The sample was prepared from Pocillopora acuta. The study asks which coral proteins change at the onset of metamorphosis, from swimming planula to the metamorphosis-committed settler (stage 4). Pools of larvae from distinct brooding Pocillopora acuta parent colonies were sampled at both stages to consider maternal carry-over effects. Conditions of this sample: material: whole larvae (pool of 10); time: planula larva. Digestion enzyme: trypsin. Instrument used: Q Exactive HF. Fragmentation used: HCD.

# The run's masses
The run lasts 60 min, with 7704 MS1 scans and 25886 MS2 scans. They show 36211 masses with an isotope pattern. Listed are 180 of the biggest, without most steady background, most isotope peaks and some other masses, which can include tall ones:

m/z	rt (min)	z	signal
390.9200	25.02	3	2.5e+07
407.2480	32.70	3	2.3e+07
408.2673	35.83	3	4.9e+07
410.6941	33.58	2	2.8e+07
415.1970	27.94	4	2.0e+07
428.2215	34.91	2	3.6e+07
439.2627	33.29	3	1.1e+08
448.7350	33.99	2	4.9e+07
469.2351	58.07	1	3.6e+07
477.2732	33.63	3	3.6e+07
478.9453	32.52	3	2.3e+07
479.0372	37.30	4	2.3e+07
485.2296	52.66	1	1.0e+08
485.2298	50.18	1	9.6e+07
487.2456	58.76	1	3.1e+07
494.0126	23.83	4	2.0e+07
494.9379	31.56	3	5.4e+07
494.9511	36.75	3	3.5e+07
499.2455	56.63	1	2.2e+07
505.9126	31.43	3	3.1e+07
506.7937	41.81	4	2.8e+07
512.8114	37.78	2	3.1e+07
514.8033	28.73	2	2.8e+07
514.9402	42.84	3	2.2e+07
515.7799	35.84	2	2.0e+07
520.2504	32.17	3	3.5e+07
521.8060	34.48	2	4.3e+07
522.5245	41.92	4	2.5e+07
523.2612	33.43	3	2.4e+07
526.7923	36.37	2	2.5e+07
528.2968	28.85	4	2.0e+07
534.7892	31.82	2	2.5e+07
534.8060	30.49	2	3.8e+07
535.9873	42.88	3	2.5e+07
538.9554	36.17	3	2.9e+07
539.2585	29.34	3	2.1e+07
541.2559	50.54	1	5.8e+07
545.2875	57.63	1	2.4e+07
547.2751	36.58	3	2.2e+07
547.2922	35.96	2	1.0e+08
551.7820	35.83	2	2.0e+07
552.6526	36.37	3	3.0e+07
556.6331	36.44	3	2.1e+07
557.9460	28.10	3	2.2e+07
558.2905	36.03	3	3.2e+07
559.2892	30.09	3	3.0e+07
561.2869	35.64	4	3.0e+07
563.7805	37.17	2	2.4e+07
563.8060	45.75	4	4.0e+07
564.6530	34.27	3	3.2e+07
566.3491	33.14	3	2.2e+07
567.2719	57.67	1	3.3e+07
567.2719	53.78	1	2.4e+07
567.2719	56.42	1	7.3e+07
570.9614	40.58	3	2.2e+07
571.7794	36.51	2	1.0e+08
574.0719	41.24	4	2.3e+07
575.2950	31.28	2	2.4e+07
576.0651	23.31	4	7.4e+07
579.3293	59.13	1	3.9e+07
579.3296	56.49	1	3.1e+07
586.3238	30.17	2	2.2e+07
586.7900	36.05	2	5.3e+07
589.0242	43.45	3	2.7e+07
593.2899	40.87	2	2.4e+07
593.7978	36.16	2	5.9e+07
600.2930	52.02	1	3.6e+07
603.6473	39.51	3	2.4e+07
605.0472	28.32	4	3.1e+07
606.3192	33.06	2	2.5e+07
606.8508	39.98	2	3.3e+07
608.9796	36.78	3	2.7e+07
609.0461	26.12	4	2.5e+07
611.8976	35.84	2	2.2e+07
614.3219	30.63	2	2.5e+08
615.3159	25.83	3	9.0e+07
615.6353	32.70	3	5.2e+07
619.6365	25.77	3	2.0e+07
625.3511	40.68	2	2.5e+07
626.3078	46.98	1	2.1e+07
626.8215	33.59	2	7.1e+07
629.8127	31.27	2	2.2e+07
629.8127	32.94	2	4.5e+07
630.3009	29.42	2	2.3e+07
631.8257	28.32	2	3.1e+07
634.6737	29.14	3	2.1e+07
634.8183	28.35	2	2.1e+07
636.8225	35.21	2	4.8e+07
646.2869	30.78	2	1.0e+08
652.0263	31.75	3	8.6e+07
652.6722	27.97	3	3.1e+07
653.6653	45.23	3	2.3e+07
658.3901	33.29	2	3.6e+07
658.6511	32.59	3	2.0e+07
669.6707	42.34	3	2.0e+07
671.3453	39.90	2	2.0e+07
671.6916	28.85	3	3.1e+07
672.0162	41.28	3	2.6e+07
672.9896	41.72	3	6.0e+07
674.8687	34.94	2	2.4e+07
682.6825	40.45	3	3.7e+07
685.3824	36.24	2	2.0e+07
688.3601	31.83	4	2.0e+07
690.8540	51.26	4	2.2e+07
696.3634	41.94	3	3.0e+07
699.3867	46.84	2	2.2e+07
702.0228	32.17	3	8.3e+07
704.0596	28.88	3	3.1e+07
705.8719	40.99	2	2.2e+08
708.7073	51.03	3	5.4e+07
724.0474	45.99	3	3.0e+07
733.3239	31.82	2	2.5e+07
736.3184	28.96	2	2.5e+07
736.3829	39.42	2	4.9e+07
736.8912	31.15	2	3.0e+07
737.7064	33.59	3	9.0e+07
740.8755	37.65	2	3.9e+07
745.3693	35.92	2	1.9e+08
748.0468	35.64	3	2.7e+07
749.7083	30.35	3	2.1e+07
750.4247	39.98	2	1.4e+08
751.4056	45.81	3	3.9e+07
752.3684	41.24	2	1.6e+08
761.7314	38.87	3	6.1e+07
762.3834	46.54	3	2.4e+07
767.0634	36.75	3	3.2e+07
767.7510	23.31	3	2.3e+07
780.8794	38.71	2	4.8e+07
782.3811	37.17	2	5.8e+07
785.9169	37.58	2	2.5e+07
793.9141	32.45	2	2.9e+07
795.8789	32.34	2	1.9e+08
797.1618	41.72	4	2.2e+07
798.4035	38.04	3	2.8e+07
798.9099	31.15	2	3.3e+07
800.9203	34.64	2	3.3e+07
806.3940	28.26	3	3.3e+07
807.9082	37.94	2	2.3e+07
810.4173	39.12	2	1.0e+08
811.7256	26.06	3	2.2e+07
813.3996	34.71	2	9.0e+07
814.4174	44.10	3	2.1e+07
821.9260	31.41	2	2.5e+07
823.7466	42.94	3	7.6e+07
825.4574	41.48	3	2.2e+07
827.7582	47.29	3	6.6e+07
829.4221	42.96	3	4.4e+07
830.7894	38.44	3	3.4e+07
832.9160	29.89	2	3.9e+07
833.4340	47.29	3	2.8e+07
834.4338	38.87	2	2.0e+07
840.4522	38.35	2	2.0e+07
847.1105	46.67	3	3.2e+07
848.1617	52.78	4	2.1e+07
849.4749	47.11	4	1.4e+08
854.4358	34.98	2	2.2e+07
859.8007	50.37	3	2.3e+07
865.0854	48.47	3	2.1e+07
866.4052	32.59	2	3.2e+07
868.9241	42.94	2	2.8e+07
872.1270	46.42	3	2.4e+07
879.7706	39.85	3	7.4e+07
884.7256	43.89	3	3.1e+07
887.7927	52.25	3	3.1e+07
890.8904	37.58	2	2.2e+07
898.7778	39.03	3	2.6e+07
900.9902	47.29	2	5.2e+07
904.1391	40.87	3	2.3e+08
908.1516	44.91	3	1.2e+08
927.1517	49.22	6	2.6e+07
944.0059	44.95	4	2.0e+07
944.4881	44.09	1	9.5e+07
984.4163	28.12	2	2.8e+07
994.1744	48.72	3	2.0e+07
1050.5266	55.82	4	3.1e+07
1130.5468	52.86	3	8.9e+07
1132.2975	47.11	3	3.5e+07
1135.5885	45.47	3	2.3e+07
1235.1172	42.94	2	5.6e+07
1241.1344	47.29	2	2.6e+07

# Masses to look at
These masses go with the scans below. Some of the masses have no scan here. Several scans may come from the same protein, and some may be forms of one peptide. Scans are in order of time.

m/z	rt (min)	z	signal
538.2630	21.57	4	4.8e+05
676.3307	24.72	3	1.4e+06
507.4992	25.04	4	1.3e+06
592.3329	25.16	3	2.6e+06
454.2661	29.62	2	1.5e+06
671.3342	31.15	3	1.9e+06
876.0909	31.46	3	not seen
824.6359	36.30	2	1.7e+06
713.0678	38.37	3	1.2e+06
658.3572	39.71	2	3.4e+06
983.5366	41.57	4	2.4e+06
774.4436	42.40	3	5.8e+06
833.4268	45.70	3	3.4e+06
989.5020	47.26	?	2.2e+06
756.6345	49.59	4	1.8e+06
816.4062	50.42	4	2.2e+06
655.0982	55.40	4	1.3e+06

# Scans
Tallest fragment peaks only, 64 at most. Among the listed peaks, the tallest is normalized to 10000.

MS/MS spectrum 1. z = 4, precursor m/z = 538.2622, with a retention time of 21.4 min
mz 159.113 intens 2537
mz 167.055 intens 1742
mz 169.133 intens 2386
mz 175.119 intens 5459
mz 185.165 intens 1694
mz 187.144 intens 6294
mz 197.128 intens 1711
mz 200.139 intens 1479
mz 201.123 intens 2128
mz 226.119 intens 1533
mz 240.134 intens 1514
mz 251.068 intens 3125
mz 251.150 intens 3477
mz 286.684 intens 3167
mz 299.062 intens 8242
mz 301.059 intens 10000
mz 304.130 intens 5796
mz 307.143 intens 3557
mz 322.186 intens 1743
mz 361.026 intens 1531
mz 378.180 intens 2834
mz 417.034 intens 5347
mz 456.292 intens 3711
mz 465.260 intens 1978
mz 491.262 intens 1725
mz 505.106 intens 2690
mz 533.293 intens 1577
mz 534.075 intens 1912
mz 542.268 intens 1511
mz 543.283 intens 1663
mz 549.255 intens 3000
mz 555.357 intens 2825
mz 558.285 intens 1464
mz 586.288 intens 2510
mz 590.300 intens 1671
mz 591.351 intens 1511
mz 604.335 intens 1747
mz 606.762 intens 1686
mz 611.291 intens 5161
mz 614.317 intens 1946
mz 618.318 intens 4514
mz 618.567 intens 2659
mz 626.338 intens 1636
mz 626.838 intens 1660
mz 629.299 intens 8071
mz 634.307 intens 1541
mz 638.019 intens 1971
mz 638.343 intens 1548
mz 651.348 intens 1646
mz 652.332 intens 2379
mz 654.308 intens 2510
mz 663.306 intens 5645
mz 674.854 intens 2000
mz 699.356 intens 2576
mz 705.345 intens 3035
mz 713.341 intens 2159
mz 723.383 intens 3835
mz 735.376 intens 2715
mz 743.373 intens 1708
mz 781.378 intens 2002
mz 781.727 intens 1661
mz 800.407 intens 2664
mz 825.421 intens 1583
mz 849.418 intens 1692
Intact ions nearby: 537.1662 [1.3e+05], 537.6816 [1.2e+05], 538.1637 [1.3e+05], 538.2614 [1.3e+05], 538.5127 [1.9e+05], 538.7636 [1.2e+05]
Labelled peaks: y1 +R = 175.12, y2 +F = 322.19, y12^2 = 634.31, b3 +GPA = 226.12, b15^2 = 663.31, b18^2 +FKP = 849.42, b5-H2O = 378.18
Candidate sequences:
1) GPAP[+15.9949]GMEPKGGAGSDFKPEFR isolated at M+2 15%
2) GPAPGM[+15.9949]EPKGGAGSDFKPEFR isolated at M+2 15%
The site of the modification is ambiguous.

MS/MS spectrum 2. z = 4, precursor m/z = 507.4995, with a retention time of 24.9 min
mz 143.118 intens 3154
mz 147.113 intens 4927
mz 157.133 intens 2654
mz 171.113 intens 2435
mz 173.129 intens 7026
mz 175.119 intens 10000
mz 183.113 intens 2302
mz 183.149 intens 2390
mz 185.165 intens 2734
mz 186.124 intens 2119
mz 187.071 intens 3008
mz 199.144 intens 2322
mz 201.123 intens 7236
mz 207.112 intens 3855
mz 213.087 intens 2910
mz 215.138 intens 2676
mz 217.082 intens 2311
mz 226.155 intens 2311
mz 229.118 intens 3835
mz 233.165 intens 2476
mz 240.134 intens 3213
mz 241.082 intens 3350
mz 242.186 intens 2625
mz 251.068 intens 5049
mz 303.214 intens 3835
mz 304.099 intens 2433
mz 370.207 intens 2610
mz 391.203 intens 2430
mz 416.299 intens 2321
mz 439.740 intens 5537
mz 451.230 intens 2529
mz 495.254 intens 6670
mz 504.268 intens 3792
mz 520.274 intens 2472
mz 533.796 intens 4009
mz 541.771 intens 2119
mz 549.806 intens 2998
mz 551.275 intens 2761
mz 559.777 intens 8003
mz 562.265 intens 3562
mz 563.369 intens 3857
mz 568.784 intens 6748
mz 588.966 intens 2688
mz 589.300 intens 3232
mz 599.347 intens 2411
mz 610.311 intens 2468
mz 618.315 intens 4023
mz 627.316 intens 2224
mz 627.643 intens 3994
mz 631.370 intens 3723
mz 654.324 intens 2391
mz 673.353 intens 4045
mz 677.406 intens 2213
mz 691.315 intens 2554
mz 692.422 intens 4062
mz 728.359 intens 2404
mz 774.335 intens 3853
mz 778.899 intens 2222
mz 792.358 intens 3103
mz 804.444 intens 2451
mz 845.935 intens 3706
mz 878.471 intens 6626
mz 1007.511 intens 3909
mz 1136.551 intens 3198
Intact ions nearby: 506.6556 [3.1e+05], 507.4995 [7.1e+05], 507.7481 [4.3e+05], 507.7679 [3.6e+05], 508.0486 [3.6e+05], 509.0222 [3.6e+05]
Labelled peaks: y1 +R = 175.12, y2 +K = 303.21, y3 +L = 416.30, y4 +F = 563.37, y5 +E = 692.42, y7 +GE = 878.47, y7^2 = 439.74, y8 +E = 1007.51, y8^2 = 504.27, y9 +E = 1136.55, y9^2 = 568.78, y10^2 +V = 618.32, b2 +KG = 186.12, b5 +TM[+15.9949]Q = 562.27, b6 +E = 691.32, b7 +T = 792.36, y8-H2O^2 = 495.25, y9-H2O^2 = 559.78, b4-CH4SO = 370.21, b7-CH4SO = 728.36, b7-H2O = 774.34
Candidate sequences:
1) KGTM[+15.9949]QETVEEGEEFLKR 99%

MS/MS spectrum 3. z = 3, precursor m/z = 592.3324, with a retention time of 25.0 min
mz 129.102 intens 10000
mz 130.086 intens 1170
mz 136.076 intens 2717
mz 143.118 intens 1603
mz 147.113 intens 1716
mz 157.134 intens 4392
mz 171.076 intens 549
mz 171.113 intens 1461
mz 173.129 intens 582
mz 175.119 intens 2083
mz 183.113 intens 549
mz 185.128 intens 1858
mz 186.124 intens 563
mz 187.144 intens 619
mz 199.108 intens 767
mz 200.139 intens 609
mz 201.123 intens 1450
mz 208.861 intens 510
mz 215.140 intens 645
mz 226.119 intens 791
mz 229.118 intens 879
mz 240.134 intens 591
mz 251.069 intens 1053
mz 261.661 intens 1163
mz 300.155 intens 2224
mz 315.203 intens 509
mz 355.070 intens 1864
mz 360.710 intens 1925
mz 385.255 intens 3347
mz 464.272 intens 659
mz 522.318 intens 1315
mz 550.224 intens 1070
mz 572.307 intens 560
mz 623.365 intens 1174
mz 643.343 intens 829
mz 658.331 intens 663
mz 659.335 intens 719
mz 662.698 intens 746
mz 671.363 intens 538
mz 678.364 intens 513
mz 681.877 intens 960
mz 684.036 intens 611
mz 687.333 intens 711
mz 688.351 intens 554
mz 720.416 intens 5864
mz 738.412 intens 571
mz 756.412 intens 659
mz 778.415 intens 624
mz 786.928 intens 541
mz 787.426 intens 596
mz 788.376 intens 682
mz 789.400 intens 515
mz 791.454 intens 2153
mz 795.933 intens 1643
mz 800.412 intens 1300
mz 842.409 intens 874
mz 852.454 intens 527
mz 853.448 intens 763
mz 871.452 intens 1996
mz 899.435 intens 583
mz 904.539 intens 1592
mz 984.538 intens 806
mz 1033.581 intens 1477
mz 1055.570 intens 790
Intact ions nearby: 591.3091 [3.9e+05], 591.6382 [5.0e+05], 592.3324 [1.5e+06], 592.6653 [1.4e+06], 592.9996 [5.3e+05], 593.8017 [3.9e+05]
Labelled peaks: y1 +R = 175.12, y3 +PI = 385.26, y4 +H = 522.32, y4^2 = 261.66, y5 +T = 623.37, y6 +P = 720.42, y6^2 = 360.71, y7 +A = 791.45, y8 +L = 904.54, y9 +E = 1033.58, y12^2 +SNK = 681.88, y13^2 +L = 738.41, y14^2 +D = 795.93, b2 +AL = 185.13, b3 +D = 300.16, b8 = 871.45, b9 +L = 984.54, b10 +A = 1055.57, y14-H2O^2 = 786.93, y14-NH3^2 = 787.43, b8-H2O = 853.45, a2 = 157.13, int(PT-CO) = 171.11, int(LS-CO) = 173.13, int(LS-H2O) = 183.11, int(PT) = 199.11, int(LS) = 201.12, int(LD) = 229.12
Candidate sequences:
1) ALDLSNKELAPTHPIR 99%

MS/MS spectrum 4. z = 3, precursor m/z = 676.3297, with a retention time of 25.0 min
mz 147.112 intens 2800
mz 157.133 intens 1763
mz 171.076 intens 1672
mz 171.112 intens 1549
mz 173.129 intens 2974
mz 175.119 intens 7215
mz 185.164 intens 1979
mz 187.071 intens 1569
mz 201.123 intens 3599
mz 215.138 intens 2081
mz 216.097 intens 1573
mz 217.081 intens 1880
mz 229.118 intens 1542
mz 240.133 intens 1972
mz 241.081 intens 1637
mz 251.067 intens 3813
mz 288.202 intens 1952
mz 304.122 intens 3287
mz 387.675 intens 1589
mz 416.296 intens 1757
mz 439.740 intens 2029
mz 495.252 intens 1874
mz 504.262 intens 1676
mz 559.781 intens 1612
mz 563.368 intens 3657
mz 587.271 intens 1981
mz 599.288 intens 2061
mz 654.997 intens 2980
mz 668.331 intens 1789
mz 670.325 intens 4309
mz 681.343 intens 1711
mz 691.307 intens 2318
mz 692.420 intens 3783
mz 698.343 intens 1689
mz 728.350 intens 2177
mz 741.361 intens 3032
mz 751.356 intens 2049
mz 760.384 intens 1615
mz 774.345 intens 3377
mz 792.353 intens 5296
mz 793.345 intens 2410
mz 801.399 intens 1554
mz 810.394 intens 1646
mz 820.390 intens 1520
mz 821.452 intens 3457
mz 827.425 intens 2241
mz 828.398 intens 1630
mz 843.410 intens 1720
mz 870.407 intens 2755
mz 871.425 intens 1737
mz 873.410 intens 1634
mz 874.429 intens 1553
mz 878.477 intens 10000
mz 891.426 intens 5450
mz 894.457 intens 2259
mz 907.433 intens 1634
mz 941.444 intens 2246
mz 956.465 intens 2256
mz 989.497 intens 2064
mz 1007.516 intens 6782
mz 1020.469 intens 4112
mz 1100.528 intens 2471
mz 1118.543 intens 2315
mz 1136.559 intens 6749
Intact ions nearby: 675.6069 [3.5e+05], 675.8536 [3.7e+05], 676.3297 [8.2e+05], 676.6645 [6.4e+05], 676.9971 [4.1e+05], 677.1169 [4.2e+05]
The same neutral mass as scan 2, at another charge and at about the same time. Shared peaks include scan 2's y1, y3, y4, y7, y7^2, y8, y8^2 and y9.
Labelled peaks: y1 +R = 175.12, y3 +LK = 416.30, y4 +F = 563.37, y6 +EE = 821.45, y7 +G = 878.48, y7^2 = 439.74, y8 +E = 1007.52, y8^2 = 504.26, y9 +E = 1136.56, b6 = 691.31, b7 +T = 792.35, b8 +V = 891.43, b9 +E = 1020.47, y8-H2O = 989.50, y8-H2O^2 = 495.25, y9-H2O = 1118.54, y9-H2O^2 = 559.78, b7-H2O = 774.35, b7-H2O^2 = 387.68, b8-CH4SO = 827.43, b8-H2O = 873.41, b9-CH4SO = 956.47, precursor-CH4SO^3 = 655.00, precursor-H2O^3 = 670.33, int(TV-CO) = 173.13, int(EG) = 187.07, int(TV) = 201.12, int(VE) = 229.12
Candidate sequences:
1) KGTM[+15.9949]QETVEEGEEFLKR 99%

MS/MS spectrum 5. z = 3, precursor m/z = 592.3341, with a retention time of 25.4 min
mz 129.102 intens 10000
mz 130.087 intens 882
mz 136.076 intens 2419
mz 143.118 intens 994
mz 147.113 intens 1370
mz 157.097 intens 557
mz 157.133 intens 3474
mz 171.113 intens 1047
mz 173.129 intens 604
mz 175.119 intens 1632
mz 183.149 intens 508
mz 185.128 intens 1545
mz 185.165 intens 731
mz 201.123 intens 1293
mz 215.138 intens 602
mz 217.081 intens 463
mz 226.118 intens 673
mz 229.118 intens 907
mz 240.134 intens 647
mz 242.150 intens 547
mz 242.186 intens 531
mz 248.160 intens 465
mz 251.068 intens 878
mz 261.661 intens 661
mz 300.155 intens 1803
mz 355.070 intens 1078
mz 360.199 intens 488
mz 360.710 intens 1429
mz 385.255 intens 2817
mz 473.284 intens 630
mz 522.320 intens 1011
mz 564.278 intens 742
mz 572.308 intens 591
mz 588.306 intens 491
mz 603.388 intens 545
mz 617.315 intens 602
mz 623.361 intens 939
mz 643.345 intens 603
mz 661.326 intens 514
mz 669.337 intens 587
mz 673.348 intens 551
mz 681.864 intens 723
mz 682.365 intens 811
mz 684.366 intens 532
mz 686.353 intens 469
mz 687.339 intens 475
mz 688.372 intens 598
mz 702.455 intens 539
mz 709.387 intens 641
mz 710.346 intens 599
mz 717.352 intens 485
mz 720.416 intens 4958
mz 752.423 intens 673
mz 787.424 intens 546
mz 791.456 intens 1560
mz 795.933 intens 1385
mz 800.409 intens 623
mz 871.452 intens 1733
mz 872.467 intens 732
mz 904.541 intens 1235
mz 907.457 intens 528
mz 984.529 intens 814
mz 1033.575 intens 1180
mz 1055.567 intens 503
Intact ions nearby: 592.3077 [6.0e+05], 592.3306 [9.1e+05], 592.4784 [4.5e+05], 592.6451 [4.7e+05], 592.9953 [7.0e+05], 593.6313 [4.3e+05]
The same precursor as scan 3 and at about the same time. Recurring here: that scan's y4^2, y5, y6, y6^2, y7, y8, y9 and y14^2.
Labelled peaks: y1 +R = 175.12, y3 +PI = 385.26, y4 +H = 522.32, y4^2 = 261.66, y5 +T = 623.36, y6 +P = 720.42, y6^2 = 360.71, y7 +A = 791.46, y8 +L = 904.54, y9 +E = 1033.58, y14^2 = 795.93, b2 +AL = 185.13, b3 +D = 300.16, b8 = 871.45, b9 +L = 984.53, b10 +A = 1055.57, y14-NH3^2 = 787.42, a2 = 157.13, int(LS-CO) = 173.13, int(LS) = 201.12, int(LD) = 229.12
Candidate sequences:
1) ALDLSNKELAPTHPIR 99%

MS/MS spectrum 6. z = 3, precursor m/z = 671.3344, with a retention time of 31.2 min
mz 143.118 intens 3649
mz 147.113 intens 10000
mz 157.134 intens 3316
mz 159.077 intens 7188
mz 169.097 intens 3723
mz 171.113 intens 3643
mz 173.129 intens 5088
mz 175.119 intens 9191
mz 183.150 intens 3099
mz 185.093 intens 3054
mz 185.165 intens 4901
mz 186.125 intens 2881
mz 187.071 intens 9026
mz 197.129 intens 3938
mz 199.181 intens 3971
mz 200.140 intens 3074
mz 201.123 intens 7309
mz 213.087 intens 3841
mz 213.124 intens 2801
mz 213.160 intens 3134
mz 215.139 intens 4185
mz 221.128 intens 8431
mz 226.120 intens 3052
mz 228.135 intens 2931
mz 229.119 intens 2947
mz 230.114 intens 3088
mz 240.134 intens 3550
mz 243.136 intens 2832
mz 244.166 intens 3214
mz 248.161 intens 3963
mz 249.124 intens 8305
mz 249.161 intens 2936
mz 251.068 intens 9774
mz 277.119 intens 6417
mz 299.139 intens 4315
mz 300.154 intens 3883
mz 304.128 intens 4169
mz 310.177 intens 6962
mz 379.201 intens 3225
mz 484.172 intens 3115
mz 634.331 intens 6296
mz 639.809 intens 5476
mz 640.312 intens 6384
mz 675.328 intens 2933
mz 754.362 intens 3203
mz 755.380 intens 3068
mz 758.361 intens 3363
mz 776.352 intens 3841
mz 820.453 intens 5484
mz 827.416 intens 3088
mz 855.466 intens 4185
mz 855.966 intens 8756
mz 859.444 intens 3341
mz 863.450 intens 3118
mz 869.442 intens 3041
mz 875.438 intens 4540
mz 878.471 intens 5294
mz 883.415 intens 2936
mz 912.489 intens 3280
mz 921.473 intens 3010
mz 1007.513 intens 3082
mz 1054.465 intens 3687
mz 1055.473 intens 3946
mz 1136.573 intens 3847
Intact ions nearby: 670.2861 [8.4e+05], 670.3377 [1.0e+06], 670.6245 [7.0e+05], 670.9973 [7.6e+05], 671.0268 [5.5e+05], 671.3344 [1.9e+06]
Labelled peaks: y1 +R = 175.12, y7 = 878.47, y8 +E = 1007.51, y9 +E = 1136.57, b2 +KG = 186.13, b7 = 776.35, b8 +V = 875.44, y3-NH3^2 = 200.14, b2-NH3 = 169.10, b7-H2O = 758.36
Candidate sequences:
1) KGTMQETVEEGEEFLKR isolated at M+1 70%

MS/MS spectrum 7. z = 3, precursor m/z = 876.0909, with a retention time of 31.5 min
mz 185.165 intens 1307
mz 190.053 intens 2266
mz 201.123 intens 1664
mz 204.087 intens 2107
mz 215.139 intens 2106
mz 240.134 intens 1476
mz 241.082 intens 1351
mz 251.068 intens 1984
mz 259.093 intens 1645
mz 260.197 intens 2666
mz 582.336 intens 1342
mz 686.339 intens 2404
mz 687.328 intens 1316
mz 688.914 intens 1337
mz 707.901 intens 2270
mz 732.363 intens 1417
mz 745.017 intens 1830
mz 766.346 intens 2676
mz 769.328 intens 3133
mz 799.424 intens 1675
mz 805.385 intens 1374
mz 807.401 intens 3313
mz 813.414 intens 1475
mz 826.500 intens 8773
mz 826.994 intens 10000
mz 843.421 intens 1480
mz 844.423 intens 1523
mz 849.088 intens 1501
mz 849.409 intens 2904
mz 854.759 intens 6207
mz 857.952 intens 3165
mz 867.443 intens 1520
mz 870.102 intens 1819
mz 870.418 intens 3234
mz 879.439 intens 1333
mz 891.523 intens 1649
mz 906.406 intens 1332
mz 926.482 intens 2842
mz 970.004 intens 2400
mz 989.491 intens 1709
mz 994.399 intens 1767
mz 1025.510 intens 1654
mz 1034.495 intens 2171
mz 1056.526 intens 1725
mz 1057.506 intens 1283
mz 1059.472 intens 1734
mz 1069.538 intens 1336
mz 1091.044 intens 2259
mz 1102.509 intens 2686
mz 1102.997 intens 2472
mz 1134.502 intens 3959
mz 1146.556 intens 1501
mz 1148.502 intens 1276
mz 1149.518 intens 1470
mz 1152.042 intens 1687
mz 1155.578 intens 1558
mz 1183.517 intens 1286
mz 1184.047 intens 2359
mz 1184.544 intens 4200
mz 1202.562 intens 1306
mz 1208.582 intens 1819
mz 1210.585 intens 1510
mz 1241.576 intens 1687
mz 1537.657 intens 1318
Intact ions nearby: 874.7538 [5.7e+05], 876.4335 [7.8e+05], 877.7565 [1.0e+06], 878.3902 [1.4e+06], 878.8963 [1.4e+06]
Labelled peaks: y2 +LK = 260.20, y12^2 = 707.90, y16^2 = 857.95, y17^2 +H = 926.48, y18^2 +S = 970.00, y20^2 +NQ = 1091.04, b1 +[+42.0106]-M[+15.9949] = 190.05, b20^2 = 1134.50, y7-NH3 = 799.42, y19-NH3^2 = 1025.51, y21-NH3^2 = 1146.56, y22-NH3^2 = 1210.59, precursor-CH4SO^3 = 854.76, precursor-NH3^3 = 870.42
Candidate sequences:
1) [+42.0106]-M[+15.9949]QQNQSHGAGDLESLRQEAEVLK 80%

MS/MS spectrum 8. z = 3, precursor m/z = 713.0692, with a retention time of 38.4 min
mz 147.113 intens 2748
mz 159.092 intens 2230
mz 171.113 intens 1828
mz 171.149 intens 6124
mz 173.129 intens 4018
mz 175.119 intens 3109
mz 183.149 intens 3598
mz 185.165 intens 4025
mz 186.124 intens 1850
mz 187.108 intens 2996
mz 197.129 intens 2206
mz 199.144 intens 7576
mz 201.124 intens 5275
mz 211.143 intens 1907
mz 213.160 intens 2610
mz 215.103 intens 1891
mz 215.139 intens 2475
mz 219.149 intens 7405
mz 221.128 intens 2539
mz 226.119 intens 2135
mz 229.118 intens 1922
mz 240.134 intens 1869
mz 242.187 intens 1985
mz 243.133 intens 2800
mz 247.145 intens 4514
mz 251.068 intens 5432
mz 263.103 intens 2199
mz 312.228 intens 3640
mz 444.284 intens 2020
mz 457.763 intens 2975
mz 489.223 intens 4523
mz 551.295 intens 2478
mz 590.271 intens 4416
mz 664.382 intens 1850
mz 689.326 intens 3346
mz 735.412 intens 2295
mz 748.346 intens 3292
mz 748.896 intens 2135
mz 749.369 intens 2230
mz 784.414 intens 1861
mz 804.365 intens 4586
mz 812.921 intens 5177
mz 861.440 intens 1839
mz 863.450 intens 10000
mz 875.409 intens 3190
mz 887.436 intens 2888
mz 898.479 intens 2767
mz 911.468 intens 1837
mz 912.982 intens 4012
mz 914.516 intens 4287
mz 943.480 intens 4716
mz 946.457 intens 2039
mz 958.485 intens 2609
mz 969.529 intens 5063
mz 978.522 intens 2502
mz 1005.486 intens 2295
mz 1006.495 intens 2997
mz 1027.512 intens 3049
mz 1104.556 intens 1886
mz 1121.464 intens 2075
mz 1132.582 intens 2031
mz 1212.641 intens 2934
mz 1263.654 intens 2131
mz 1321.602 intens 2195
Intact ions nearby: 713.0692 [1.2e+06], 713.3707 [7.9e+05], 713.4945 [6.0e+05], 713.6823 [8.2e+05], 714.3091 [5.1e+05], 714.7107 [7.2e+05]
Labelled peaks: y1 +R = 175.12, y5 = 551.30, y6 +L = 664.38, y7 +A = 735.41, y8 +Y = 898.48, y9 +E = 1027.51, y11 +GK = 1212.64, y15^2 = 748.90, y16^2 +A = 784.41, y17^2 +G = 812.92, y18^2 +T = 863.45, y19^2 +V = 912.98, y20^2 +L = 969.53, b2 +VV = 199.14, b3 +L = 312.23, a2 = 171.15
Candidate sequences:
1) VVLVTGAGGGLGKEYALAFASR isolated at M+1 99%

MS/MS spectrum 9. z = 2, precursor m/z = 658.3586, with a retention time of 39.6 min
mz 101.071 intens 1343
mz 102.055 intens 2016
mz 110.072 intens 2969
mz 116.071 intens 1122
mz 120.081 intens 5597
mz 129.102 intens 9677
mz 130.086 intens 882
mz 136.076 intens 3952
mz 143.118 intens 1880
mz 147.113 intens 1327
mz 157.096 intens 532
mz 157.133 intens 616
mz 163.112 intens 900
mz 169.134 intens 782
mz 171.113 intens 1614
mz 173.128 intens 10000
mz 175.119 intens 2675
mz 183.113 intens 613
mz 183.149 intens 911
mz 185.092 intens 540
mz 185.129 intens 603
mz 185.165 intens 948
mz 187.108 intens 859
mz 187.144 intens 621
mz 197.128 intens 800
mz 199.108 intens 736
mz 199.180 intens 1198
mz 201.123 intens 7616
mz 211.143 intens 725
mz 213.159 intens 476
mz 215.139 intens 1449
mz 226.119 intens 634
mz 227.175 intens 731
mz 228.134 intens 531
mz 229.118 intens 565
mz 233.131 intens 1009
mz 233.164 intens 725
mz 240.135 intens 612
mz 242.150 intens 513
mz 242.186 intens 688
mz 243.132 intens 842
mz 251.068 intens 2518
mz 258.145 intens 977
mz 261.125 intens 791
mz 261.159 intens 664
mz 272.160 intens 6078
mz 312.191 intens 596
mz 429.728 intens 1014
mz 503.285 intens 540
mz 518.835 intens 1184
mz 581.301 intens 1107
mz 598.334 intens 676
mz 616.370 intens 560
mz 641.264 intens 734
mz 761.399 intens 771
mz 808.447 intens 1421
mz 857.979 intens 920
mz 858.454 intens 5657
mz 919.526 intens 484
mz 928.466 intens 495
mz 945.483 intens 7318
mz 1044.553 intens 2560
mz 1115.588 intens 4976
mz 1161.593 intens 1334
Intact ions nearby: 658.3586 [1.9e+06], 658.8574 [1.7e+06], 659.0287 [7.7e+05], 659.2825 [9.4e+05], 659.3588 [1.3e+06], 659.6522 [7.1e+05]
Labelled peaks: y1 +R = 175.12, y4 +FLY = 598.33, y5 +Y = 761.40, y6 +P = 858.45, y6^2 = 429.73, y7 +S = 945.48, y8 +V = 1044.55, y9 +A = 1115.59, b2 +SI = 201.12, b3 +A = 272.16, b2-H2O = 183.11, a2 = 173.13, int(AV-CO) = 143.12, int(SP-CO) = 157.10, int(IA-CO) = 157.13, int(AV) = 171.11, int(SP) = 185.09, int(IA) = 185.13, int(VS) = 187.11, int(FL-CO) = 233.16, int(AVS-H2O) = 240.14, int(AVS) = 258.15, int(PY) = 261.13, int(FL) = 261.16, imm(F) = 120.08, imm(Y) = 136.08
Candidate sequences:
1) SIAVSPYFLYR 99%

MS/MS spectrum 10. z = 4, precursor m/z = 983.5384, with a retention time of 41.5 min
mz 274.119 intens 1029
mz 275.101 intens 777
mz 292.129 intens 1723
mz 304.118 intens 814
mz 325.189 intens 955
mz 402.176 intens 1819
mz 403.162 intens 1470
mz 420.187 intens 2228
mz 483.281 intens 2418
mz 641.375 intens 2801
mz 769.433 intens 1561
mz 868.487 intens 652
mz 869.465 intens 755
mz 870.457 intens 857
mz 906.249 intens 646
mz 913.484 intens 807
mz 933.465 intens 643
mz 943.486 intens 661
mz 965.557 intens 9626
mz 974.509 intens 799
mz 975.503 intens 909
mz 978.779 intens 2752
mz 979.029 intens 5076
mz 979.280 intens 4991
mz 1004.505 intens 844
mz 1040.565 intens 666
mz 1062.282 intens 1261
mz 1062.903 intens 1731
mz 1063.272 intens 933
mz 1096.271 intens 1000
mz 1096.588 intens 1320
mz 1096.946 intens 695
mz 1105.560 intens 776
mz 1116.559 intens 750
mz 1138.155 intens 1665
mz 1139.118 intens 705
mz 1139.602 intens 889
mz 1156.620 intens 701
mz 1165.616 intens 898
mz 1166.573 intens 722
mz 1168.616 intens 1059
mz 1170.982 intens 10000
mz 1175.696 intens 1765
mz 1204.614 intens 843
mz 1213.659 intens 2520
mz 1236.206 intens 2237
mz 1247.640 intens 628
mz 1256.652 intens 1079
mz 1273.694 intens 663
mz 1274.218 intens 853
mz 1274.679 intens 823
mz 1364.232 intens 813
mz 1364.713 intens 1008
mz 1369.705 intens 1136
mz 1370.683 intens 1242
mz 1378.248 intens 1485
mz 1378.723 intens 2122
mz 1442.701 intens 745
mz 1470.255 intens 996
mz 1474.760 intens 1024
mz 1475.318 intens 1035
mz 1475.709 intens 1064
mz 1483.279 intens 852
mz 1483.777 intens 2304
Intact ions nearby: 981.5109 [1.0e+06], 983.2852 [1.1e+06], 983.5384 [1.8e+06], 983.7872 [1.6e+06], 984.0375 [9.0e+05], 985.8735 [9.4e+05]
Labelled peaks: y5 = 641.38, y6 +Q = 769.43, y7 +V = 868.49, y8 +P = 965.56, y8^2 = 483.28, y10 +PI = 1175.70, y19^2 = 1138.16, y21^2 +PV = 1236.21, y27^3 = 1062.28, y30^3 +PQT = 1170.98, y31^3 +Q = 1213.66, b2 +QY = 292.13, b3 +Q = 420.19, b23^2 = 1378.25, b25^2 +PI = 1483.28, b2-H2O = 274.12, b2-NH3 = 275.10, b3-H2O = 402.18, b3-NH3 = 403.16, b12-NH3 = 1442.70, b20-H2O^2 = 1165.62, b21-NH3^2 = 1247.64, b23-NH3^2 = 1369.71, b25-NH3^2 = 1474.76, precursor-H2O^4 = 978.78, precursor-NH3^4 = 979.03, int(PVQ) = 325.19, precursor-NH3^4 M+1 = 979.28, b25^2 M+1 = 1483.78
Candidate sequences:
1) QYQPQTPIRSPYPVPLRPQTYPFPIPVQPQQIR isolated at M+1 65%
2) QYQPQ[+0.9840]TPIRSPYPVPLRPQTYPFPIPVQPQQIR 25%
Deamidation and a 13C precursor both add about 1 Da.

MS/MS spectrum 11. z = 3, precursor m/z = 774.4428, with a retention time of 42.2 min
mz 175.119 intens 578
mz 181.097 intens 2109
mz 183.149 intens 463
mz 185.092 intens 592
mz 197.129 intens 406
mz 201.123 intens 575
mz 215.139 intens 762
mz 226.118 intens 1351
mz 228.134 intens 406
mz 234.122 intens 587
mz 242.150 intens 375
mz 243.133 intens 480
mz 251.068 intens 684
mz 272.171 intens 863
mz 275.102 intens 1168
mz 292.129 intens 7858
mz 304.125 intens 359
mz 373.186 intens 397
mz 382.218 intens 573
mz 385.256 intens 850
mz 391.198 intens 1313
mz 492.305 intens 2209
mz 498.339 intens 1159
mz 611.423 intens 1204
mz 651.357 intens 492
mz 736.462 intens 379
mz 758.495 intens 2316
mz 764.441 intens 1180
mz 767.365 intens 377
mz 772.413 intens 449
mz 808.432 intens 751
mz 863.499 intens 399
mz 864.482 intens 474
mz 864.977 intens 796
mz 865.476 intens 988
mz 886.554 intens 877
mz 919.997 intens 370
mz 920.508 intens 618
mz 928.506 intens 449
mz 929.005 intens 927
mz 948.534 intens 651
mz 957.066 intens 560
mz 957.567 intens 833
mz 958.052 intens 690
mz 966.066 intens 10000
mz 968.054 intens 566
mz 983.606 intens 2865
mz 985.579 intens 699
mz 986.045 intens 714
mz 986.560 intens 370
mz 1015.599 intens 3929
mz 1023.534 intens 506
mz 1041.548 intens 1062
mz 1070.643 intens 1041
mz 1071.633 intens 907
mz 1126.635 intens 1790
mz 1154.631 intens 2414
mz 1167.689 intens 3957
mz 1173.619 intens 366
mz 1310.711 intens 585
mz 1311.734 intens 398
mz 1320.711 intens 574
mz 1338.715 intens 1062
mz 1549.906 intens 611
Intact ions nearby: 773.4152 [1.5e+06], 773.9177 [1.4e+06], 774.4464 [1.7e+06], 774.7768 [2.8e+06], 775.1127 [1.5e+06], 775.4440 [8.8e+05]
Labelled peaks: y1 +R = 175.12, y2 +P = 272.17, y3 +L = 385.26, y4 +I = 498.34, y5 +L = 611.42, y6 +F = 758.50, y7 +Q = 886.55, y8 +P = 983.61, y8^2 = 492.31, y9 +S = 1070.64, y10 +P = 1167.69, y14 = 1549.91, y17^2 +PQR = 966.07, y18^2 +V = 1015.60, b2 +YQ = 292.13, b3 +V = 391.20, b6 +PQR = 772.41, b9 +PAT = 1041.55, b10 +L = 1154.63, b12 +PS = 1338.72, y17-H2O^2 = 957.07, b2-NH3 = 275.10, b3-H2O = 373.19, b9-H2O = 1023.53, b12-H2O = 1320.71, a10 = 1126.64, int(PS) = 185.09, int(VP) = 197.13, int(TL) = 215.14, int(PQ) = 226.12, int(QV) = 228.13, int(PQR) = 382.22, int(PQRPAT) = 651.36, y17-H2O^2 M+1 = 957.57
Candidate sequences:
1) YQVPQRPATLPSPQFLILPR 99%

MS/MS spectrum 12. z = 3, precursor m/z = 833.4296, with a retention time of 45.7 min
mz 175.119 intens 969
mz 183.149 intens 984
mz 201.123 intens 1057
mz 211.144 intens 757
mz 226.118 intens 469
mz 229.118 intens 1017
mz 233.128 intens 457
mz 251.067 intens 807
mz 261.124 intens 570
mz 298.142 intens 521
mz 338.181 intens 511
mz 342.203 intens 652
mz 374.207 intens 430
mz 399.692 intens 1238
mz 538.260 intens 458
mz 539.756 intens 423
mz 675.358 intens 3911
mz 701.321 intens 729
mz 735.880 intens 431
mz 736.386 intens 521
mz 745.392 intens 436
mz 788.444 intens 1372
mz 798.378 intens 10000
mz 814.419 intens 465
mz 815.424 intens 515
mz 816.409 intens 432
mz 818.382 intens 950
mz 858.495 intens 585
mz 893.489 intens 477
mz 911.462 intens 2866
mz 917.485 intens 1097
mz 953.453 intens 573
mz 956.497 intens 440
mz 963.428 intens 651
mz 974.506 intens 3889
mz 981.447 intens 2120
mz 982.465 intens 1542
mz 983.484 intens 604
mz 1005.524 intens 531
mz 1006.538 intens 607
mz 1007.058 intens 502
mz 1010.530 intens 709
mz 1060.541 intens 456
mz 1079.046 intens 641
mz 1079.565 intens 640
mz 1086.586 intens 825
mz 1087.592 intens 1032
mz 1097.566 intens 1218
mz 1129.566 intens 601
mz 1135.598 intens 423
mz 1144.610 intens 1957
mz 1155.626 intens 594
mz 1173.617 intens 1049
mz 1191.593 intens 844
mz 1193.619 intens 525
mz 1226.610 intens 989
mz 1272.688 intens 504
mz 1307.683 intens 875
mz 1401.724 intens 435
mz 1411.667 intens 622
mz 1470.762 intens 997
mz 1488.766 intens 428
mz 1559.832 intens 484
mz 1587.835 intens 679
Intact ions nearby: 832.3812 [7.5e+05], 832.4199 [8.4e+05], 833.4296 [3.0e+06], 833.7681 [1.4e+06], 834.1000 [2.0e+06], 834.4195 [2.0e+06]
Labelled peaks: y1 +R = 175.12, y4 +EYA = 538.26, y5 +Y = 701.32, y6 +P = 798.38, y6^2 = 399.69, y7 +I = 911.46, y8 +V = 1010.53, y9 +S = 1097.57, y10 +E = 1226.61, y17^2 = 1005.52, y18^2 +F = 1079.05, y19^2 +L = 1135.60, b2 +ID = 229.12, b3 +L = 342.20, b7 = 858.50, b9 +LD = 1086.59, b10 +S = 1173.62, b11 +V = 1272.69, b12 +E = 1401.72, b13 +S = 1488.77, b14 +V = 1587.84, y4-NH3^2 = 261.12, y9-H2O = 1079.57, y11-H2O = 1307.68, b10-H2O = 1155.63, b13-H2O = 1470.76, b13-H2O^2 = 735.88, b13-NH3^2 = 736.39, a2 = 201.12, a14 = 1559.83, int(IP-CO) = 183.15, int(IP) = 211.14, int(IPY) = 374.21, b9 M+1 = 1087.59
Candidate sequences:
1) IDLFVNRLDSVESVIPYEYAR 90%

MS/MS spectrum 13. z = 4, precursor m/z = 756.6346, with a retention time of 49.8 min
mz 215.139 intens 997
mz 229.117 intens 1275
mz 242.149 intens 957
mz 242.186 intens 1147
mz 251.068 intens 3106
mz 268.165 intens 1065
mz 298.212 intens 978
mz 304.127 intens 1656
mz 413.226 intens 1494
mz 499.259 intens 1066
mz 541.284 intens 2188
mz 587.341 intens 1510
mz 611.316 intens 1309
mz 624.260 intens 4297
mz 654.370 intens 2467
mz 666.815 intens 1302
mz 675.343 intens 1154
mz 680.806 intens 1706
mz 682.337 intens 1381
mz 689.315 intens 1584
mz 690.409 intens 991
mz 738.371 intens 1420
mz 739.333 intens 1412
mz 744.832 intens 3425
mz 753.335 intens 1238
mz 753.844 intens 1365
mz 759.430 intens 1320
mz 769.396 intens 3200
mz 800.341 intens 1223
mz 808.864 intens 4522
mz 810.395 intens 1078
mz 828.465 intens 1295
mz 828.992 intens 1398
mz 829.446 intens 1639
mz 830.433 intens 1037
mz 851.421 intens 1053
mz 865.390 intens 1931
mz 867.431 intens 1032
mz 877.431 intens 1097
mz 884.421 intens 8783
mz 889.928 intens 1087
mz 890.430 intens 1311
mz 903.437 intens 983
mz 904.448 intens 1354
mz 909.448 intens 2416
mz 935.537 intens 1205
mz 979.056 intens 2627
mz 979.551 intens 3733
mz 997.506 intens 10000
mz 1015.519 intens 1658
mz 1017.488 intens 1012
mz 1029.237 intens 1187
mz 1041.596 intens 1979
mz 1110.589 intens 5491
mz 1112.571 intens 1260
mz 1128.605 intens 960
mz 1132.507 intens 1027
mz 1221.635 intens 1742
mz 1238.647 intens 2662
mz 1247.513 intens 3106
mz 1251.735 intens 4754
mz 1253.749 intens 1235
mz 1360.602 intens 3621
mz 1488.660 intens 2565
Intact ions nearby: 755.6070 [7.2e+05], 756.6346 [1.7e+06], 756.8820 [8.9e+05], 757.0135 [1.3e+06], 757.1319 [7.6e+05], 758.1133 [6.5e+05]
Labelled peaks: y3 +THR = 413.23, y4 +Q = 541.28, y5 +I = 654.37, y6 +D = 769.40, y7 +D = 884.42, y8 +L = 997.51, y8^2 = 499.26, y9 +L = 1110.59, y10 +Q = 1238.65, y23^3 = 909.45, b3 +ALI = 298.21, y10-NH3 = 1221.64, y10-NH3^2 = 611.32, y11-NH3^2 = 675.34
Candidate sequences:
1) ALIPSLEGRFDDDDLQQLLDDIQTHR 90%

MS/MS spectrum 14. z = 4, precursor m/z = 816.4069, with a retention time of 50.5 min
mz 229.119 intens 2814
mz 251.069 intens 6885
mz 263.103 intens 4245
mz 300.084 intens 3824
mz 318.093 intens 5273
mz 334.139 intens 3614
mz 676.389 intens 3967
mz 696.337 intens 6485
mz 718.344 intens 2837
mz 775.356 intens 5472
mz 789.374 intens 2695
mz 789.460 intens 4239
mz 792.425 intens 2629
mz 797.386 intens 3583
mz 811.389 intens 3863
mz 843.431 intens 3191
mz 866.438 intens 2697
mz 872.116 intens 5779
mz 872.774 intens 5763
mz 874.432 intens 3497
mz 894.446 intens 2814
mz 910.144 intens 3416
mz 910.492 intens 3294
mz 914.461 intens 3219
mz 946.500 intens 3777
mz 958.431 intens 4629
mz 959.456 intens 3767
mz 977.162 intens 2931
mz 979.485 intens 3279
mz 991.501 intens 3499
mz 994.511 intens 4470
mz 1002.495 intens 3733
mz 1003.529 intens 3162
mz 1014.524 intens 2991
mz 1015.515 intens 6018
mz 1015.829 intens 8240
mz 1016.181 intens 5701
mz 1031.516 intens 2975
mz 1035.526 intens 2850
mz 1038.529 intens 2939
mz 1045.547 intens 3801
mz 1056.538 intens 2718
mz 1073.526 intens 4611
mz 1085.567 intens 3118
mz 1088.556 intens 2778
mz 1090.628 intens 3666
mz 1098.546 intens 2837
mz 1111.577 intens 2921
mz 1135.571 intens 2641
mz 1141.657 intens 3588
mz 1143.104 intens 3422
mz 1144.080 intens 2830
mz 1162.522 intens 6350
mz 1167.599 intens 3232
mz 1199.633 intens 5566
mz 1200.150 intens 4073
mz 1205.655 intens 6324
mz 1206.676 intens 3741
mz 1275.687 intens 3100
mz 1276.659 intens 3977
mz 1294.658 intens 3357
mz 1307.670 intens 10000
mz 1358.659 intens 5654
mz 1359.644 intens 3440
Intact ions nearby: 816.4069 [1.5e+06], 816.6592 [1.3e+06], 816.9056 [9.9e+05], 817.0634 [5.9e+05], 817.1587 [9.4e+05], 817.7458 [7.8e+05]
Labelled peaks: y5 = 676.39, y6 +I = 789.46, y9 +STL = 1090.63, y10 +D = 1205.66, y13^2 +SYK = 792.43, y15^2 +ED = 914.46, y18^2 +TLK = 1085.57, y19^2 +D = 1143.10, y20^2 +L = 1199.63, y22^2 +SE = 1307.67, y22^3 = 872.12, y25^3 +DSI = 977.16, y26^3 +D = 1015.52, b3 +AFD = 334.14, b13^2 = 718.34, y10-CH4SO = 1141.66, int(DDS-H2O) = 300.08, int(DDS) = 318.09
Candidate sequences:
1) AFDDSISELDTLKEDSYKDSTLIM[+15.9949]QLLR 90%

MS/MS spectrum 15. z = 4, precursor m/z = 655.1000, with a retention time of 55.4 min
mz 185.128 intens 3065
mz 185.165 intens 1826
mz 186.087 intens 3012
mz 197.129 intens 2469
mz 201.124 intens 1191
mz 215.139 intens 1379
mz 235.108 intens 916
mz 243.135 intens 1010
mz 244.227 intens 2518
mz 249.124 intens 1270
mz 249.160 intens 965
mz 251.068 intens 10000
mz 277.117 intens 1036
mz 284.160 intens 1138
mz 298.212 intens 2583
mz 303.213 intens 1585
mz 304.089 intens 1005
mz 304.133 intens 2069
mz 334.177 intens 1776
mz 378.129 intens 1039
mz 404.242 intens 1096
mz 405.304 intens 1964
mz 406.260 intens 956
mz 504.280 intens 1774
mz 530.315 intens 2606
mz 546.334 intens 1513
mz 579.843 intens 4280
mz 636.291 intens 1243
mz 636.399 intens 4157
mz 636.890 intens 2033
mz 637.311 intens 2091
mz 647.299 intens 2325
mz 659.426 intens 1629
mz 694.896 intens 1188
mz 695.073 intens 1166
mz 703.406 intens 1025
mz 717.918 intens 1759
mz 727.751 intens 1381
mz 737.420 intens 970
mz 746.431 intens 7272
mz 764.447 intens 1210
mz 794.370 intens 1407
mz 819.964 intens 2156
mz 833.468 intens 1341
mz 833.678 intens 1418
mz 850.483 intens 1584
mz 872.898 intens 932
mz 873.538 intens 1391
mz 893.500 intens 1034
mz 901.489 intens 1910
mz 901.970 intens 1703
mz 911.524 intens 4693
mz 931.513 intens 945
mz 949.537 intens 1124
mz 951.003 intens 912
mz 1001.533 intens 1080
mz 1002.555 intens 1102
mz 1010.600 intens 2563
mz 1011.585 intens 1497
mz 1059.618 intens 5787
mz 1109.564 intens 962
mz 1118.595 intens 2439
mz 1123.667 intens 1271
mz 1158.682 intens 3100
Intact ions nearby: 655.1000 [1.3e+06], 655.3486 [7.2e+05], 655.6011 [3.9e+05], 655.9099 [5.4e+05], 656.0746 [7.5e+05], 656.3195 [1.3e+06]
Labelled peaks: y2 +RK = 303.21, y4 +KD = 546.33, y5 +L = 659.43, y7 +TI = 873.54, y9 +GE = 1059.62, y9^2 = 530.32, y10 +V = 1158.68, y10^2 = 579.84, y12^2 +YL = 717.92, y13^2 +G = 746.43, y14^2 +F = 819.96, y15^2 +F = 893.50, y16^2 +D = 951.00, y17^2 +T = 1001.53, y19^2 +SF = 1118.60, b2 +GQ = 186.09, y13-H2O^2 = 737.42, y19-H2O^2 = 1109.56, int(PVS) = 284.16, int(VSF) = 334.18, int(PVSFTD) = 647.30
Candidate sequences:
1) GQPVSFTDFFGYLVGETILKDRK 99%

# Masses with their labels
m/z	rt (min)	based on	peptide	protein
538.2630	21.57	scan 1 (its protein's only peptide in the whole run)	GPAP[+15.9949]GMEPKGGAGSDFKPEFR isolated at M+2 (only a guess)	Plectin/eS10 N-terminal domain-containing protein (A0A3M6V3C8), if the peptide is right (rests on one peptide)
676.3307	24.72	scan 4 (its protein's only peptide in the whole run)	KGTM[+15.9949]QETVEEGEEFLKR	Uncharacterized protein (A0A3M6V046) (rests on one peptide)
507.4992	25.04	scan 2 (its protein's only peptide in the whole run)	KGTM[+15.9949]QETVEEGEEFLKR	Uncharacterized protein (A0A3M6V046) (rests on one peptide)
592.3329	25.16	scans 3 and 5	ALDLSNKELAPTHPIR	14-3-3 domain-containing protein (A0A3M6TGC9)
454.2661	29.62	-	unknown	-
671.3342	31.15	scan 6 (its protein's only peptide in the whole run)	KGTMQETVEEGEEFLKR isolated at M+1 (uncertain)	Uncharacterized protein (A0A3M6V046), if the peptide is right (rests on one peptide)
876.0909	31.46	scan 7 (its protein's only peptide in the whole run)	[+42.0106]-M[+15.9949]QQNQSHGAGDLESLRQEAEVLK (uncertain)	Uncharacterized protein (A0A3M6UHC3), if the peptide is right (rests on one peptide)
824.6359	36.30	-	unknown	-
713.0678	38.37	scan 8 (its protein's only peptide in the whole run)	VVLVTGAGGGLGKEYALAFASR isolated at M+1	Peroxisomal multifunctional enzyme type 2 (A0A3M6UJG1) (rests on one peptide)
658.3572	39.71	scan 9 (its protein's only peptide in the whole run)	SIAVSPYFLYR	Uncharacterized protein (A0A3M6U3Y9) (rests on one peptide)
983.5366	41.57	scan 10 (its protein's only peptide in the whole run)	QYQPQTPIRSPYPVPLRPQTYPFPIPVQPQQIR isolated at M+1 (uncertain)	C-type lectin domain-containing protein (A0A3M6TB19) (rests on one peptide)
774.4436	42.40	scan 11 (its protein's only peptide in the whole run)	YQVPQRPATLPSPQFLILPR	C-type lectin domain-containing protein (A0A3M6TB19) (rests on one peptide)
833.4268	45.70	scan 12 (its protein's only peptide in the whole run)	IDLFVNRLDSVESVIPYEYAR	Transmembrane 9 superfamily member (A0AAU9XGF8) (rests on one peptide)
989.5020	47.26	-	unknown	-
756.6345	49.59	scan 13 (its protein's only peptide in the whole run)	ALIPSLEGRFDDDDLQQLLDDIQTHR	RNA polymerase Rpb4/RPC9 core domain-containing protein (A0A3M6TMY7) (rests on one peptide)
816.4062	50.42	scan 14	AFDDSISELDTLKEDSYKDSTLIM[+15.9949]QLLR	14-3-3 domain-containing protein (A0A3M6TGC9)
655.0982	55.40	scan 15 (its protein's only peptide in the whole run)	GQPVSFTDFFGYLVGETILKDRK	PLA2c domain-containing protein (A0AAU9WQG0) (rests on one peptide)

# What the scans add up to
- Scans 3, 5 and 14: 2 peptides of 14-3-3 domain-containing protein (pdam_00009441, A0A3M6TGC9, Pocillopora damicornis). These scans cover residues 164-179 and 207-234 of its 254 residues.
- Scans 10 and 11: 2 peptides of C-type lectin domain-containing protein (pdam_00008398, A0A3M6TB19, Pocillopora damicornis). These scans cover residues 555-607 of its 887 residues.